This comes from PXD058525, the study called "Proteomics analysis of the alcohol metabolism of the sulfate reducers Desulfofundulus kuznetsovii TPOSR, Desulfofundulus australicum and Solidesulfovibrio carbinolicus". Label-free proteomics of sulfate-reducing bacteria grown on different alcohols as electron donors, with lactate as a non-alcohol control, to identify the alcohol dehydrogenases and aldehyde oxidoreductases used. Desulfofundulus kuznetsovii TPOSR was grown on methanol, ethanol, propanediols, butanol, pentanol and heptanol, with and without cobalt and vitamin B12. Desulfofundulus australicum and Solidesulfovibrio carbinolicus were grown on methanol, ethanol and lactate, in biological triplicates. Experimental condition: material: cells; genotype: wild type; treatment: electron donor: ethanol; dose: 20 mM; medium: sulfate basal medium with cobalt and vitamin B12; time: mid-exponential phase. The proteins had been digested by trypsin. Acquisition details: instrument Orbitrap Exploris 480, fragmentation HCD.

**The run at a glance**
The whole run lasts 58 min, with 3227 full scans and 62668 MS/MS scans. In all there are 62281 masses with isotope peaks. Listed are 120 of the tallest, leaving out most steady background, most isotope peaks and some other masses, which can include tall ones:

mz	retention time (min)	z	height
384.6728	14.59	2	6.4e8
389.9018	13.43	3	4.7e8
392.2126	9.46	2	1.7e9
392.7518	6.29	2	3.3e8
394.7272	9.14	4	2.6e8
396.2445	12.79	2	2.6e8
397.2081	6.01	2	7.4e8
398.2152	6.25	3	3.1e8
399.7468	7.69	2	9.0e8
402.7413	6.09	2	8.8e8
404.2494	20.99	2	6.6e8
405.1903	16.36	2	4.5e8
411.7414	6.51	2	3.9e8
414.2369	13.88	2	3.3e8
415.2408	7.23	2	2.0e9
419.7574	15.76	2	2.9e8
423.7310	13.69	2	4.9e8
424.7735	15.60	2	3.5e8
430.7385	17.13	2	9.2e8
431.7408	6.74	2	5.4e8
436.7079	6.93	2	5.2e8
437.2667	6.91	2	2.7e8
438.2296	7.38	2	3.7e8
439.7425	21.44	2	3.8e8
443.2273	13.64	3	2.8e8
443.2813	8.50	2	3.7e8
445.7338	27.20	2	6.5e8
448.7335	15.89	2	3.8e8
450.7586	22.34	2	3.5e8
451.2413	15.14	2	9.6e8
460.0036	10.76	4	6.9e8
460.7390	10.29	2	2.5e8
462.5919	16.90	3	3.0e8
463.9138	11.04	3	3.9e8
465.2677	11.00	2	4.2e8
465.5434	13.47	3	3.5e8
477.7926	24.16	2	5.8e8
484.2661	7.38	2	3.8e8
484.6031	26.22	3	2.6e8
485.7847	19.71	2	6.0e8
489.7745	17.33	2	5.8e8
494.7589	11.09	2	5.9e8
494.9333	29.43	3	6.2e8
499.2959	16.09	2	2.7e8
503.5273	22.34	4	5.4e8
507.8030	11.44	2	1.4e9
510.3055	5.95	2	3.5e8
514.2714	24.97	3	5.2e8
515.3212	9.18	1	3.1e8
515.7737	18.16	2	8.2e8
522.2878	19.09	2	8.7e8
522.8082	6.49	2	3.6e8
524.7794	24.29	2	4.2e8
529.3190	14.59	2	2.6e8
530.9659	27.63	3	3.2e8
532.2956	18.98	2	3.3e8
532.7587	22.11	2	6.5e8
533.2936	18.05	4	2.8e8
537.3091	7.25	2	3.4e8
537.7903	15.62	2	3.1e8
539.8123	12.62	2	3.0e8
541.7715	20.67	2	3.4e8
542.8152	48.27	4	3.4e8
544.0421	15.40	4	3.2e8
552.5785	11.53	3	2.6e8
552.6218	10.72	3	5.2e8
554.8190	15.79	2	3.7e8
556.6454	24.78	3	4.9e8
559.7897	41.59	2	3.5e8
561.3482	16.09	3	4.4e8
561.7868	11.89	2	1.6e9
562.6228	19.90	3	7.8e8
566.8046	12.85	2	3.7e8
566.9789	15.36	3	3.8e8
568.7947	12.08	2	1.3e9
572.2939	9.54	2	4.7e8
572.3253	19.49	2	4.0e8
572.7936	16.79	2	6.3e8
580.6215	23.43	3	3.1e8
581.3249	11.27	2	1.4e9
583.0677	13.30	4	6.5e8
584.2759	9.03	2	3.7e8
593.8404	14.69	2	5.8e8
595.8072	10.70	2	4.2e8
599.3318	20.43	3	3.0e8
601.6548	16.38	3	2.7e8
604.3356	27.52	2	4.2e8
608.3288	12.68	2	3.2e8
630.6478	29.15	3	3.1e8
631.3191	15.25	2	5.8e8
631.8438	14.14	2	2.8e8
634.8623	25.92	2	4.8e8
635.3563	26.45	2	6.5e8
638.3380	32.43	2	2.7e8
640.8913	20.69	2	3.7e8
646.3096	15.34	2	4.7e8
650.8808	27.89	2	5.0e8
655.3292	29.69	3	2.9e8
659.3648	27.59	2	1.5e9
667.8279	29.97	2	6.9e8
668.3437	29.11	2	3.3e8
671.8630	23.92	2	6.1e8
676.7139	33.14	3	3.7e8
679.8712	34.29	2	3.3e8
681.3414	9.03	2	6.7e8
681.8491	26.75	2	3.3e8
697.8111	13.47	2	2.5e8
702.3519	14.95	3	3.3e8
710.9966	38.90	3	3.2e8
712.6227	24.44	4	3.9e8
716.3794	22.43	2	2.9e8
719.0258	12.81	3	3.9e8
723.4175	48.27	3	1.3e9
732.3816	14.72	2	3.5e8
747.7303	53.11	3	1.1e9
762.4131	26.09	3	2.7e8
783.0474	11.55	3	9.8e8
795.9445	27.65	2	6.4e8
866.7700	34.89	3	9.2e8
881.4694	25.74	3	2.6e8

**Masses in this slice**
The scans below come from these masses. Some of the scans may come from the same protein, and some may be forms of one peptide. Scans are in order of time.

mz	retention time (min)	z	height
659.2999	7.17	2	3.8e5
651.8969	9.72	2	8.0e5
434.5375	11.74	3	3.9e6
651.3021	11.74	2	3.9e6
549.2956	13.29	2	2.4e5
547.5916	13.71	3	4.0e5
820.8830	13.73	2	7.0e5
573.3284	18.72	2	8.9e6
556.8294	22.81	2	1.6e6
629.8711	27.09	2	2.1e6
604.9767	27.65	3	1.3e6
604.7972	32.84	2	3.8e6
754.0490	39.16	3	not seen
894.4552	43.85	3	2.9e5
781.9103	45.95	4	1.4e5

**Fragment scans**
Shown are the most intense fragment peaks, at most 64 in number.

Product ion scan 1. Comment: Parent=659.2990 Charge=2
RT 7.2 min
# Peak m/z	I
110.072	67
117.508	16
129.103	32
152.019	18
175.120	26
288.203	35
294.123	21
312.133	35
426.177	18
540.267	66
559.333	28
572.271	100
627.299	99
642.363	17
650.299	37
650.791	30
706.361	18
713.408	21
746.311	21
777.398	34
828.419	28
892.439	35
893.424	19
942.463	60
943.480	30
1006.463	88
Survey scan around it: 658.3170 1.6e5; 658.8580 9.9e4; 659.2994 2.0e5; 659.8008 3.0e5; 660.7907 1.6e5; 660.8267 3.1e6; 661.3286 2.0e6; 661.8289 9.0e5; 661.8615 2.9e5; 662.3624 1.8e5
Peaks accounted for: y(1) at 175.120; y(2) at 288.203; y(5) at 559.333; y(6) at 706.361; y(7) at 777.398; y(8) at 892.439; y(9) at 1006.463; y(10)++ at 572.271; b(3) at 312.133; b(4) at 426.177; y(6)-CH4SO at 642.363; y(10)-CH4SO++ at 540.267; b(3)-H2O at 294.123; p-CH4SO++ at 627.299; p-H2O++ at 650.299; p-NH3++ at 650.791; imm. H at 110.072
Likeliest peptide: SSHNDAM[Oxidation]AAELR
Conf.: near certain, 99%
Source protein: DUF883 domain-containing protein (C3Y92_00885, A0A4P6HJA3, Solidesulfovibrio carbinolicus)

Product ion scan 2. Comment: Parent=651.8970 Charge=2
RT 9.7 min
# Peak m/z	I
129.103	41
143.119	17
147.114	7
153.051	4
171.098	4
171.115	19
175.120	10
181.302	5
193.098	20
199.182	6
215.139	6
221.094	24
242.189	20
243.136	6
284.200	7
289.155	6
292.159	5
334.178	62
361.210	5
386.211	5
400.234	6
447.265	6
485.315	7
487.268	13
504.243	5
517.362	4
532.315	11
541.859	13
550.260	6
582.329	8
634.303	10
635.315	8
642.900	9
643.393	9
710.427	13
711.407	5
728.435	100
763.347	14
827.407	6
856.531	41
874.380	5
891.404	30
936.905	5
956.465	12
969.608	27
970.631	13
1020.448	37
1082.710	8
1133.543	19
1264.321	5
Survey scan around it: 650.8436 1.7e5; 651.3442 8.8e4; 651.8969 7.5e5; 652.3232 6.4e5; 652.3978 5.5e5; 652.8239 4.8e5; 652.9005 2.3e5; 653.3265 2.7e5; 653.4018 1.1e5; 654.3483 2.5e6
Peaks accounted for: y(1) at 147.114; y(4) at 532.315; y(6) at 728.435; y(7) at 856.531; y(8) at 969.608; y(8)++ at 485.315; y(9) at 1082.710; y(9)++ at 541.859; b(2) at 221.094; b(3) at 334.178; b(4) at 447.265; y(1)-H2O at 129.103; y(3)-H2O at 386.211; y(6)-H2O at 710.427; y(6)-NH3 at 711.407; a(2) at 193.098; p-H2O++ at 642.900; p-NH3++ at 643.393; internal LK at 242.189; internal PVKQE at 582.329
Likeliest peptide: GYILKPVKQEK
Conf.: near certain, 99%
Source protein: Response regulator (C3Y92_13120, A0A4P6HM63, Solidesulfovibrio carbinolicus)
Likely also present: AVIEQEM[Oxidation]SPQR, 2+, precursor 652.32. Ions: b(2) at 171.115; y(1) at 175.120; b(3) at 284.200; y(3) at 400.234; y(4) at 487.268; y(5) at 634.303; y(6) at 763.347; y(7) at 891.404; y(8) at 1020.448

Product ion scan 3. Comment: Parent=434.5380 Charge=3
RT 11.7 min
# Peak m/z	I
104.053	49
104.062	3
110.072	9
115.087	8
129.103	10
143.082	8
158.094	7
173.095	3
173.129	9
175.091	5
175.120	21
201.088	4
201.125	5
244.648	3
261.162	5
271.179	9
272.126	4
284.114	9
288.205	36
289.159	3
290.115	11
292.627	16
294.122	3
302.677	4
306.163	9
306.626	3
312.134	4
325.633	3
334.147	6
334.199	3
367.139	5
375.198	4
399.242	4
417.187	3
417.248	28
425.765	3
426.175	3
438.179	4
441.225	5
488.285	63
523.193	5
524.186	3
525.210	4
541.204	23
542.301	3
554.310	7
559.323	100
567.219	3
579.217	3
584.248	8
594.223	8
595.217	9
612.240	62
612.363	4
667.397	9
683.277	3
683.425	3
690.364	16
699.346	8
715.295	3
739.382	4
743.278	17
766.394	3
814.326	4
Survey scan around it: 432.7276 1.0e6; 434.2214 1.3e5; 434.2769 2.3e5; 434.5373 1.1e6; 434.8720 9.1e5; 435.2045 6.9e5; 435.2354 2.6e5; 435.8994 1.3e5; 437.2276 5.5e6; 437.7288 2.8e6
Against scan 1, the neutral mass is about 15.99 Da lighter. Shared peaks include scan 1's b(3), b(4), y(1), y(2) and y(5). Moved by the same mass: scan 1's y(6) to 690.364.
Peaks accounted for: y(1) at 175.120; y(2) at 288.205; y(3) at 417.248; y(4) at 488.285; y(4)++ at 244.648; y(5) at 559.323; y(6) at 690.364; b(3) at 312.134; b(4) at 426.175; b(5) at 541.204; b(6) at 612.240; b(6)++ at 306.626; b(7) at 743.278; b(8) at 814.326; y(1)-NH3 at 158.094; y(2)-NH3 at 271.179; y(5)-NH3 at 542.301; b(3)-H2O at 294.122; b(5)-H2O at 523.193; b(6)-NH3 at 595.217; a(6) at 584.248; internal AA-CO at 115.087; internal AA at 143.082; internal AE-CO at 173.095; internal AE at 201.088; internal AAE at 272.126; internal HND at 367.139; internal HNDA at 438.179; imm. M at 104.053; imm. H at 110.072
Likeliest peptide: SSHNDAMAAELR
Conf.: near certain, 99%
Source protein: DUF883 domain-containing protein (C3Y92_00885, A0A4P6HJA3, Solidesulfovibrio carbinolicus)

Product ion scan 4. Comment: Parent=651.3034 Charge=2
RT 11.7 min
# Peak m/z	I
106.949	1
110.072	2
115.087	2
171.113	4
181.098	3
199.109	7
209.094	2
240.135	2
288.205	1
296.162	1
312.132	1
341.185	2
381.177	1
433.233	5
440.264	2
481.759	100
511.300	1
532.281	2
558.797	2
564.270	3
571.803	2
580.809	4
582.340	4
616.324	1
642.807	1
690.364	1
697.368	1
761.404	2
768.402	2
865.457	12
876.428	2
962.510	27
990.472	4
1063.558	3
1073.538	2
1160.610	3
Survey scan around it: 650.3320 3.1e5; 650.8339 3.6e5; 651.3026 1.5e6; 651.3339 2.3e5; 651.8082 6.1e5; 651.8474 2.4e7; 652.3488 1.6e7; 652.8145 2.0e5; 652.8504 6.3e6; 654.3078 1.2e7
Same neutral mass as scan 3, in a different charge state and at about the same time. Shared peaks include scan 3's b(3), y(2) and y(6).
Peaks accounted for: y(2) at 288.205; y(6) at 690.364; y(7) at 761.404; y(8) at 876.428; y(9) at 990.472; y(10)++ at 564.270; b(3) at 312.132; imm. H at 110.072
Likeliest peptide: SSHNDAMAAELR
Conf.: very likely, 90%
Source protein: DUF883 domain-containing protein (C3Y92_00885, A0A4P6HJA3, Solidesulfovibrio carbinolicus)
Likely also present: AAPTPPADAAPAPR, 2+, precursor 651.85. Ions: b(3) at 240.135; b(4) at 341.185; y(4) at 440.264; y(5) at 511.300; y(6) at 582.340; y(7) at 697.368; y(8) at 768.402; y(9) at 865.457; y(10) at 962.510; y(11) at 1063.558; y(12) at 1160.610

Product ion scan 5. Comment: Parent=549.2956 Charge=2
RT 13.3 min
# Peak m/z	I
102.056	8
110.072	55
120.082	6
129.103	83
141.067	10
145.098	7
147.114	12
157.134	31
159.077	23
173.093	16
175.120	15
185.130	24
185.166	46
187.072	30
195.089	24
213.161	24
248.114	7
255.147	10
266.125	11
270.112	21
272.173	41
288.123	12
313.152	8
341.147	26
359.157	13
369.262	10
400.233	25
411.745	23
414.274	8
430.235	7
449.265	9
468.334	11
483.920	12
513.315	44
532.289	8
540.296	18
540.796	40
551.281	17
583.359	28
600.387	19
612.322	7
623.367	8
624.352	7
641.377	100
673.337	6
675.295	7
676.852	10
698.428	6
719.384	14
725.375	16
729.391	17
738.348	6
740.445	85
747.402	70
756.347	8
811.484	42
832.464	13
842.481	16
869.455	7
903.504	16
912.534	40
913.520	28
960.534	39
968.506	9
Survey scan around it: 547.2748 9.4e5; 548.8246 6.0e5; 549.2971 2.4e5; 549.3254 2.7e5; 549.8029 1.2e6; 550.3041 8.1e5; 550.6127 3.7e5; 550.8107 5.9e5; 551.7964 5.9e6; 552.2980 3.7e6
Peaks accounted for: y(1) at 175.120; y(2) at 272.173; y(6) at 719.384; y(7) at 832.464; y(8) at 903.504; y(9) at 960.534; b(2) at 195.089; b(3) at 266.125; y(2)-NH3 at 255.147; b(3)-H2O at 248.114; p-H2O++ at 540.296; imm. H at 110.072; imm. F at 120.082
Likeliest peptide: HGAIVFSNPR
Conf.: very likely, 90%
Source protein: histidine kinase (C3Y92_09790, A0A4P6I157, Solidesulfovibrio carbinolicus)

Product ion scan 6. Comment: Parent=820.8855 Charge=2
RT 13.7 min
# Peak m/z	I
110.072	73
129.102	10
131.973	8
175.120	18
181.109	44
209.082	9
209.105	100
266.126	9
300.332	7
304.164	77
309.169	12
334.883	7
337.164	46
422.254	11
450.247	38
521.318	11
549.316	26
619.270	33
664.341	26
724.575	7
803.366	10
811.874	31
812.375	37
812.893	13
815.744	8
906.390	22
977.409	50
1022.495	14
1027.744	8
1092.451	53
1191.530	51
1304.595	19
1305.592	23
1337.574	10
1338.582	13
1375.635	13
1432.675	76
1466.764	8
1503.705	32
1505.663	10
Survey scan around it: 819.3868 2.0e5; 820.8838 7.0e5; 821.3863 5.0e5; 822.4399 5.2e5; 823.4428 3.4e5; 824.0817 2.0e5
Peaks accounted for: y(1) at 175.120; y(2) at 304.164; y(5) at 619.270; y(8) at 906.390; y(9) at 977.409; y(10) at 1092.451; y(11) at 1191.530; y(12) at 1304.595; y(13) at 1375.635; y(14) at 1432.675; y(15) at 1503.705; b(2) at 209.105; b(3) at 266.126; b(4) at 337.164; b(5) at 450.247; b(6) at 549.316; b(7) at 664.341; b(11) at 1022.495; a(2) at 181.109; a(4) at 309.169; a(5) at 422.254; a(6) at 521.318; p-H2O++ at 811.874; p-NH3++ at 812.375; imm. H at 110.072; y(12) iso1 at 1305.592
Likeliest peptide: HAGALVDATADEADER
Conf.: near certain, 99%
Source protein: DUF883 domain-containing protein (C3Y92_00885, A0A4P6HJA3, Solidesulfovibrio carbinolicus)

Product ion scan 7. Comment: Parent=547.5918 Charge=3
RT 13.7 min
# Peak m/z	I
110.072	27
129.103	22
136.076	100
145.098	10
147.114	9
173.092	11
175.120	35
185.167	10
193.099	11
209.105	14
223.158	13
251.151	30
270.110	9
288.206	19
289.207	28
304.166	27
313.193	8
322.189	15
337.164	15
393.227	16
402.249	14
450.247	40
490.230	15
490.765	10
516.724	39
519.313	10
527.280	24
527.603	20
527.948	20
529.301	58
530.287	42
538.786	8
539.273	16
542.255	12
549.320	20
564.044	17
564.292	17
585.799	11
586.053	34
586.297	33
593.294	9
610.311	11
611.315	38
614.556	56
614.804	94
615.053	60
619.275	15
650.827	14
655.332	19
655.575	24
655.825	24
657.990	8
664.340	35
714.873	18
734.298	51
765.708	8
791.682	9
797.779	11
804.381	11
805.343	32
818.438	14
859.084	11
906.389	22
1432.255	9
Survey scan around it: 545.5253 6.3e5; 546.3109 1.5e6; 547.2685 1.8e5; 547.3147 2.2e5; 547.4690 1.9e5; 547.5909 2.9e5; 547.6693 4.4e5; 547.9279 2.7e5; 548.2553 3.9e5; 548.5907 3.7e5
The same neutral mass as scan 6, at another charge and at about the same time. Recurring here: that scan's b(4), b(5), b(6), b(7), y(1), y(2), y(5) and y(8).
Peaks accounted for: y(1) at 175.120; y(2) at 304.166; y(4) at 490.230; y(5) at 619.275; y(6) at 734.298; y(7) at 805.343; y(8) at 906.389; b(2) at 209.105; b(4) at 337.164; b(5) at 450.247; b(6) at 549.320; b(7) at 664.340; internal AGAL at 313.193; imm. H at 110.072
Likeliest peptide: HAGALVDATADEADER
Conf.: near certain, 99%
Source protein: DUF883 domain-containing protein (C3Y92_00885, A0A4P6HJA3, Solidesulfovibrio carbinolicus)

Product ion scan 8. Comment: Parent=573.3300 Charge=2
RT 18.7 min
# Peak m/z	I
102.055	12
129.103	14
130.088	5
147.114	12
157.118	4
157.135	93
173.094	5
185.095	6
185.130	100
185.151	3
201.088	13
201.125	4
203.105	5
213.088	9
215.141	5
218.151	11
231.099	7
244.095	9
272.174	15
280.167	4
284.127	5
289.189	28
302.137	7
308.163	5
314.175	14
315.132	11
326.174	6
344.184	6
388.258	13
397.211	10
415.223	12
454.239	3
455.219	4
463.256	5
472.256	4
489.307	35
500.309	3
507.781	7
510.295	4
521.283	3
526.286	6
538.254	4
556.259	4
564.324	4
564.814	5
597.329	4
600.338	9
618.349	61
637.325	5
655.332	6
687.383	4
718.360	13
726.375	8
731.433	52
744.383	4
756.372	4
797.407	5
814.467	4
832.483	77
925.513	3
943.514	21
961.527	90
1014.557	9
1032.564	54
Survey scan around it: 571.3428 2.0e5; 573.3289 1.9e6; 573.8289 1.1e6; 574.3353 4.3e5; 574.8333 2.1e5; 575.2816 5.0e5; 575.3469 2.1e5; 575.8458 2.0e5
Peaks accounted for: y(1) at 147.114; y(2) at 218.151; y(3) at 289.189; y(4) at 388.258; y(5) at 489.307; y(6) at 618.349; y(7) at 731.433; y(8) at 832.483; y(9) at 961.527; y(10) at 1032.564; b(2) at 185.130; b(3) at 314.175; b(4) at 415.223; y(1)-H2O at 129.103; y(1)-NH3 at 130.088; y(2)-NH3 at 201.125; y(6)-H2O at 600.338; y(8)-H2O at 814.467; y(9)-H2O at 943.514; y(10)-H2O at 1014.557; y(10)-H2O++ at 507.781; b(4)-H2O at 397.211; b(5)-H2O at 510.295; a(2) at 157.135; p-H2O++ at 564.324; p-NH3++ at 564.814; internal AE-CO at 173.094; internal AE at 201.088; internal ET-CO at 203.105; internal ET-H2O at 213.088; internal TL at 215.141; internal ET at 231.099; internal AET-H2O at 284.127; internal AET at 302.137; internal ETL-H2O at 326.174; internal ETL at 344.184; imm. E at 102.055
Likeliest peptide: LAETLETVAAK
Conf.: near certain, 99%
Source protein: Response regulator (C3Y92_13120, A0A4P6HM63, Solidesulfovibrio carbinolicus)

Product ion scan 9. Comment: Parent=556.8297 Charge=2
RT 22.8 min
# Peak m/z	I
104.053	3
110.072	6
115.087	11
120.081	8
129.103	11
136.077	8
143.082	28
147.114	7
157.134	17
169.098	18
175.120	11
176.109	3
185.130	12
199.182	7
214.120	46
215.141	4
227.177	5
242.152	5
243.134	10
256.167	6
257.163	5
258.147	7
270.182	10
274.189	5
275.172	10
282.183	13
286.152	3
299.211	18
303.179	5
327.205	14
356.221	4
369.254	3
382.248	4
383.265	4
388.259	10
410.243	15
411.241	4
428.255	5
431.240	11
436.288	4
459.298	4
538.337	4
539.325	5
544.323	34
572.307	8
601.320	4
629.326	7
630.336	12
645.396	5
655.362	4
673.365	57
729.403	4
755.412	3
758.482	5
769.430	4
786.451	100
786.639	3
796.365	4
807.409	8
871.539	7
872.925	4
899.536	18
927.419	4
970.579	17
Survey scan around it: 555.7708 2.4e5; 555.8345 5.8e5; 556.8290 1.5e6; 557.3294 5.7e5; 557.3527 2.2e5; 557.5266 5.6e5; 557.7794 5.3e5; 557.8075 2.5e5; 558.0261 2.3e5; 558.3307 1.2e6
Peaks accounted for: y(1) at 175.120; y(2) at 303.179; y(3) at 431.240; y(4) at 544.323; y(5) at 673.365; y(6) at 786.451; y(7) at 899.536; y(8) at 970.579; b(2) at 143.082; b(3) at 214.120; b(4) at 327.205; y(2)-NH3 at 286.152; y(5)-H2O at 655.362; y(6)-NH3 at 769.430; a(2) at 115.087; a(4) at 299.211; internal AI-CO at 157.134; internal AI at 185.130; internal IL-CO at 199.182; internal LE-CO at 215.141; internal IL at 227.177; internal LQ at 242.152; internal LE at 243.134; internal AAI at 256.167; internal ILE at 356.221; internal AAIL at 369.254
Likeliest peptide: AAAILELQQR
Conf.: near certain, 99%
Source protein: histidine kinase (C3Y92_09790, A0A4P6I157, Solidesulfovibrio carbinolicus)

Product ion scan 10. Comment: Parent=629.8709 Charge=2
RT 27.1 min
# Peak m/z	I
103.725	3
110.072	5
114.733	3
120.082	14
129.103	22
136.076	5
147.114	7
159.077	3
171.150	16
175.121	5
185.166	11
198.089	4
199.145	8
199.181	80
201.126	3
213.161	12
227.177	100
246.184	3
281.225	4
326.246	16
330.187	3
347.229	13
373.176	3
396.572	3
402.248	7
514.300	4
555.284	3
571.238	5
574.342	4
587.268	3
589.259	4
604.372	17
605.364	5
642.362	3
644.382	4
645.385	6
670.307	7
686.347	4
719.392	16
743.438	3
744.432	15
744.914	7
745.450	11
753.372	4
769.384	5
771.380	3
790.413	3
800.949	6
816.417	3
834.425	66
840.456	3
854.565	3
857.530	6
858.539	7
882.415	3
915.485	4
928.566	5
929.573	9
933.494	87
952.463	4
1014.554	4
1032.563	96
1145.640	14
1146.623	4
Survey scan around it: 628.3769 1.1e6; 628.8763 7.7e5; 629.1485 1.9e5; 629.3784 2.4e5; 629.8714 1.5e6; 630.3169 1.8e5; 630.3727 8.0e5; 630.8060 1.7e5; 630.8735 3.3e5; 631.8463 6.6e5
Peaks accounted for: y(1) at 147.114; y(2) at 246.184; y(3) at 347.229; y(6) at 604.372; y(7) at 719.392; y(8) at 834.425; y(9) at 933.494; y(10) at 1032.563; y(11) at 1145.640; b(2) at 227.177; b(3) at 326.246; y(1)-H2O at 129.103; y(8)-H2O at 816.417; y(9)-H2O at 915.485; y(10)-H2O at 1014.554; a(2) at 199.181; internal VV-CO at 171.150; internal LV-CO at 185.166; internal VV at 199.145; internal TV at 201.126; internal LV at 213.161; internal DSGL at 373.176
Likeliest peptide: ILVVDDSGLTVK
Conf.: near certain, 99%
Source protein: Response regulator (C3Y92_13120, A0A4P6HM63, Solidesulfovibrio carbinolicus)

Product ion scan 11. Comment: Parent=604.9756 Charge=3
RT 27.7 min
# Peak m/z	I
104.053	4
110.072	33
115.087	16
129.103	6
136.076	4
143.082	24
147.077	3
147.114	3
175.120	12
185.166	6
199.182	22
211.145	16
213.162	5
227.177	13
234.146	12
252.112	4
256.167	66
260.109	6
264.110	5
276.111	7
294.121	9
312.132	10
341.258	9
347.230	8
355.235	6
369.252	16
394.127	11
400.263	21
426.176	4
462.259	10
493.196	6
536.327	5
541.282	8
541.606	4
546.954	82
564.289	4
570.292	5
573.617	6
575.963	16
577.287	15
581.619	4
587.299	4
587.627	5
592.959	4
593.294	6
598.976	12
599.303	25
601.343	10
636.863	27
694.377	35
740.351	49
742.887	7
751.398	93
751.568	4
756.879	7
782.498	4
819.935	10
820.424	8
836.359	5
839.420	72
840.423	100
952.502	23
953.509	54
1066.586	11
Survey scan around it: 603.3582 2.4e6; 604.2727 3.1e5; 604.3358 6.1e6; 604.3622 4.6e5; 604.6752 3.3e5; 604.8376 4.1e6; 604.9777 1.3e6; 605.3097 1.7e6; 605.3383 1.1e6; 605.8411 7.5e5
Against scan 3, the neutral mass is about 511.31 Da heavier. The peaks in common include scan 3's b(3), b(4) and y(1).
Peaks accounted for: y(1) at 175.120; y(6)++ at 400.263; y(10)++ at 601.343; y(11)++ at 636.863; y(12)++ at 694.377; y(13)++ at 751.398; y(14)++ at 819.935; y(14)+++ at 546.954; y(15)+++ at 575.963; b(3) at 312.132; b(4) at 426.176; y(6)-NH3 at 782.498; y(13)-NH3++ at 742.887; b(3)-H2O at 294.121; a(2) at 147.077; p-H2O+++ at 598.976; p-NH3+++ at 599.303; imm. M at 104.053; imm. H at 110.072
Likeliest peptide: SSHNDAMAAELREIIR
Conf.: very likely, 90%
Source protein: DUF883 domain-containing protein (C3Y92_00885, A0A4P6HJA3, Solidesulfovibrio carbinolicus)
Likely also present: AALIVYDDLSK, 2+, precursor 604.34. Ions: b(2) at 143.082; y(1) at 147.114; y(2) at 234.146; b(3) at 256.167; y(3) at 347.230; b(4) at 369.252; y(4) at 462.259; y(5) at 577.287; y(6) at 740.351; y(7) at 839.420; y(8) at 952.502

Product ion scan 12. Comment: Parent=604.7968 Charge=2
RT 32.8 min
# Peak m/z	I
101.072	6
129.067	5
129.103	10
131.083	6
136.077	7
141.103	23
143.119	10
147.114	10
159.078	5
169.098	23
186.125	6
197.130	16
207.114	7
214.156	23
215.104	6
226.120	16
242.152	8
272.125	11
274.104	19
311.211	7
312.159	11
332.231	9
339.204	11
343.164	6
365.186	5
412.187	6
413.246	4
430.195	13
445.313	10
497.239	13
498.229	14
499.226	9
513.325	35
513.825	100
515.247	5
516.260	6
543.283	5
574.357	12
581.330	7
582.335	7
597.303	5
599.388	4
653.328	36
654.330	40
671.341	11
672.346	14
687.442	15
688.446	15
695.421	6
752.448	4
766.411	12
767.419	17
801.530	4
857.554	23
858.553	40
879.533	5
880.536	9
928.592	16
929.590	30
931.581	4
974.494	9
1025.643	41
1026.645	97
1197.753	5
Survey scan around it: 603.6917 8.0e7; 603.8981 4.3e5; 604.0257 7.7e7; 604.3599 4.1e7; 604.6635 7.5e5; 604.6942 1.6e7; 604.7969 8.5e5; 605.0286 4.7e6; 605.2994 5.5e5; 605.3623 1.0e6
Peaks accounted for: y(8) at 974.494; a(2) at 207.114; imm. Y at 136.077
Likeliest peptide: YADLDDLLDR
Conf.: toss-up, 60%
Other possibilities: another sequence or form (toss-up, 40%)
Source protein: DUF883 domain-containing protein (C3Y92_00885, A0A4P6HJA3, Solidesulfovibrio carbinolicus), if the peptide is right
Likely also present: QLSADVGIPAGLIELGKK, 3+, precursor 603.69. Ions: y(1) at 147.114; b(2) at 242.152; y(3) at 332.231; y(4) at 445.313; b(5) at 515.247; y(5) at 574.357; y(6) at 687.442

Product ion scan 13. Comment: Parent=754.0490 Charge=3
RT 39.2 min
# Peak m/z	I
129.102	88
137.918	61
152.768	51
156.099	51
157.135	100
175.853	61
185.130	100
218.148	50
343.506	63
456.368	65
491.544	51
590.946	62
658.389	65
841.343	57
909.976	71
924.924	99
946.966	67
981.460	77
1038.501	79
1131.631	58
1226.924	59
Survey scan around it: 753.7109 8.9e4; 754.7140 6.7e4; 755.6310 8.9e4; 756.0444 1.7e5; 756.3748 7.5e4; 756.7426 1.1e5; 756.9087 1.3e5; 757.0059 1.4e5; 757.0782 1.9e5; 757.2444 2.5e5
Peaks accounted for: no ion series assigned
Likeliest peptide: no confident match

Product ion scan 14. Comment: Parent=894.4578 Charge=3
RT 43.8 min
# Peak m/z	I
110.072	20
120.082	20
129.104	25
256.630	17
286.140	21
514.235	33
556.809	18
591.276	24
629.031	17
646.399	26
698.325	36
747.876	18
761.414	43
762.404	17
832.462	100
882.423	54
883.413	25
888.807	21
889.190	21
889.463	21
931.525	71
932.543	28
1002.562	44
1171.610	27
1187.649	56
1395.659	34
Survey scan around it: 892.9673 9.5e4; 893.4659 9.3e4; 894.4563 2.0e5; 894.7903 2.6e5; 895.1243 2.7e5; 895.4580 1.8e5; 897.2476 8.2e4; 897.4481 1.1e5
Peaks accounted for: y(6) at 646.399; y(7) at 761.414; y(8) at 832.462; y(9) at 931.525; y(10) at 1002.562; y(12) at 1187.649; b(8) at 882.423; b(11)++ at 591.276; b(13) at 1395.659; b(13)++ at 698.325; b(14)++ at 747.876; y(11)-H2O++ at 556.809; internal AVD at 286.140; internal PMAVD at 514.235; imm. H at 110.072; imm. F at 120.082
Likeliest peptide: FSHPGNELPMAVDVGQAVADTLAVSR
Conf.: very likely, 90%
Source protein: histidine kinase (C3Y92_09790, A0A4P6I157, Solidesulfovibrio carbinolicus)

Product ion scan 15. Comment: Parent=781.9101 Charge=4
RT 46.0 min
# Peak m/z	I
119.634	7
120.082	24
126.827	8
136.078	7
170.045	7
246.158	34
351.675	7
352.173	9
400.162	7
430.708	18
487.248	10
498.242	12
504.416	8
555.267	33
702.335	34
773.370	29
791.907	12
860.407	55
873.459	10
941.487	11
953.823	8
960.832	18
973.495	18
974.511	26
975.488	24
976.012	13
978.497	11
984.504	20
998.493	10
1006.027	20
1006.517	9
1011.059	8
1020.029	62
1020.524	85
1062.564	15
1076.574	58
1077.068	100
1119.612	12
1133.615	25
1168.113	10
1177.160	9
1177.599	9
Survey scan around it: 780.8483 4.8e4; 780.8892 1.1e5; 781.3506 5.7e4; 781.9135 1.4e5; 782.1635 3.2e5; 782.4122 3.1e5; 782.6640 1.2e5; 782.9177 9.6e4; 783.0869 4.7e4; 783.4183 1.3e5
Peaks accounted for: y(2) at 246.158; y(4) at 498.242; y(5) at 555.267; y(6) at 702.335; y(6)++ at 351.675; y(7) at 773.370; y(8) at 860.407; y(8)++ at 430.708; y(9) at 973.495; y(9)++ at 487.248; b(14)++ at 791.907; b(19)++ at 984.504; b(20)++ at 1020.029; b(21)++ at 1076.574; b(19)-H2O++ at 975.488; b(23)-NH3++ at 1168.113; imm. F at 120.082; b(20)++ iso1 at 1020.524; b(21)++ iso1 at 1077.068
Likeliest peptide: GAIGIWEEEGRRLDAGGLSALLSAFGHDAR
Conf.: very likely, 90%
Source protein: histidine kinase (C3Y92_09790, A0A4P6I157, Solidesulfovibrio carbinolicus)

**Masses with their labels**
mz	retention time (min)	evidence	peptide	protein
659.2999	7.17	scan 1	SSHNDAM[Oxidation]AAELR	DUF883 domain-containing protein (A0A4P6HJA3)
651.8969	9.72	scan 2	GYILKPVKQEK	Response regulator (A0A4P6HM63)
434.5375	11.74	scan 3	SSHNDAMAAELR	DUF883 domain-containing protein (A0A4P6HJA3)
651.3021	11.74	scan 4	SSHNDAMAAELR	DUF883 domain-containing protein (A0A4P6HJA3)
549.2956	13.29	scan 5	HGAIVFSNPR	histidine kinase (A0A4P6I157)
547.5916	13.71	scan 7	HAGALVDATADEADER	DUF883 domain-containing protein (A0A4P6HJA3)
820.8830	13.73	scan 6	HAGALVDATADEADER	DUF883 domain-containing protein (A0A4P6HJA3)
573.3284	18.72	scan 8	LAETLETVAAK	Response regulator (A0A4P6HM63)
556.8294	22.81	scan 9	AAAILELQQR	histidine kinase (A0A4P6I157)
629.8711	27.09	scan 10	ILVVDDSGLTVK	Response regulator (A0A4P6HM63)
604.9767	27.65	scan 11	SSHNDAMAAELREIIR	DUF883 domain-containing protein (A0A4P6HJA3)
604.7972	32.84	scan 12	YADLDDLLDR (uncertain)	DUF883 domain-containing protein (A0A4P6HJA3), if the peptide is right
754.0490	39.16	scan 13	unknown	-
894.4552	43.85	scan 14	FSHPGNELPMAVDVGQAVADTLAVSR	histidine kinase (A0A4P6I157)
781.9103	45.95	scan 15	GAIGIWEEEGRRLDAGGLSALLSAFGHDAR	histidine kinase (A0A4P6I157)

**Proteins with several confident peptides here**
- Scans 1, 3, 4, 6, 7 and 11: 3 peptides of DUF883 domain-containing protein (C3Y92_00885, A0A4P6HJA3, Solidesulfovibrio carbinolicus). These scans cover residues 5-36 of its 98 residues. Scan 12 may belong here too.
- Scans 2, 8 and 10: 3 peptides of Response regulator (C3Y92_13120, A0A4P6HM63, Solidesulfovibrio carbinolicus). These scans cover residues 6-17 and 101-122 of its 124 residues.
- Scans 5, 9, 14 and 15: 4 peptides of histidine kinase (C3Y92_09790, A0A4P6I157, Solidesulfovibrio carbinolicus). These scans cover residues 2-31, 295-314 and 509-534 of its 677 residues.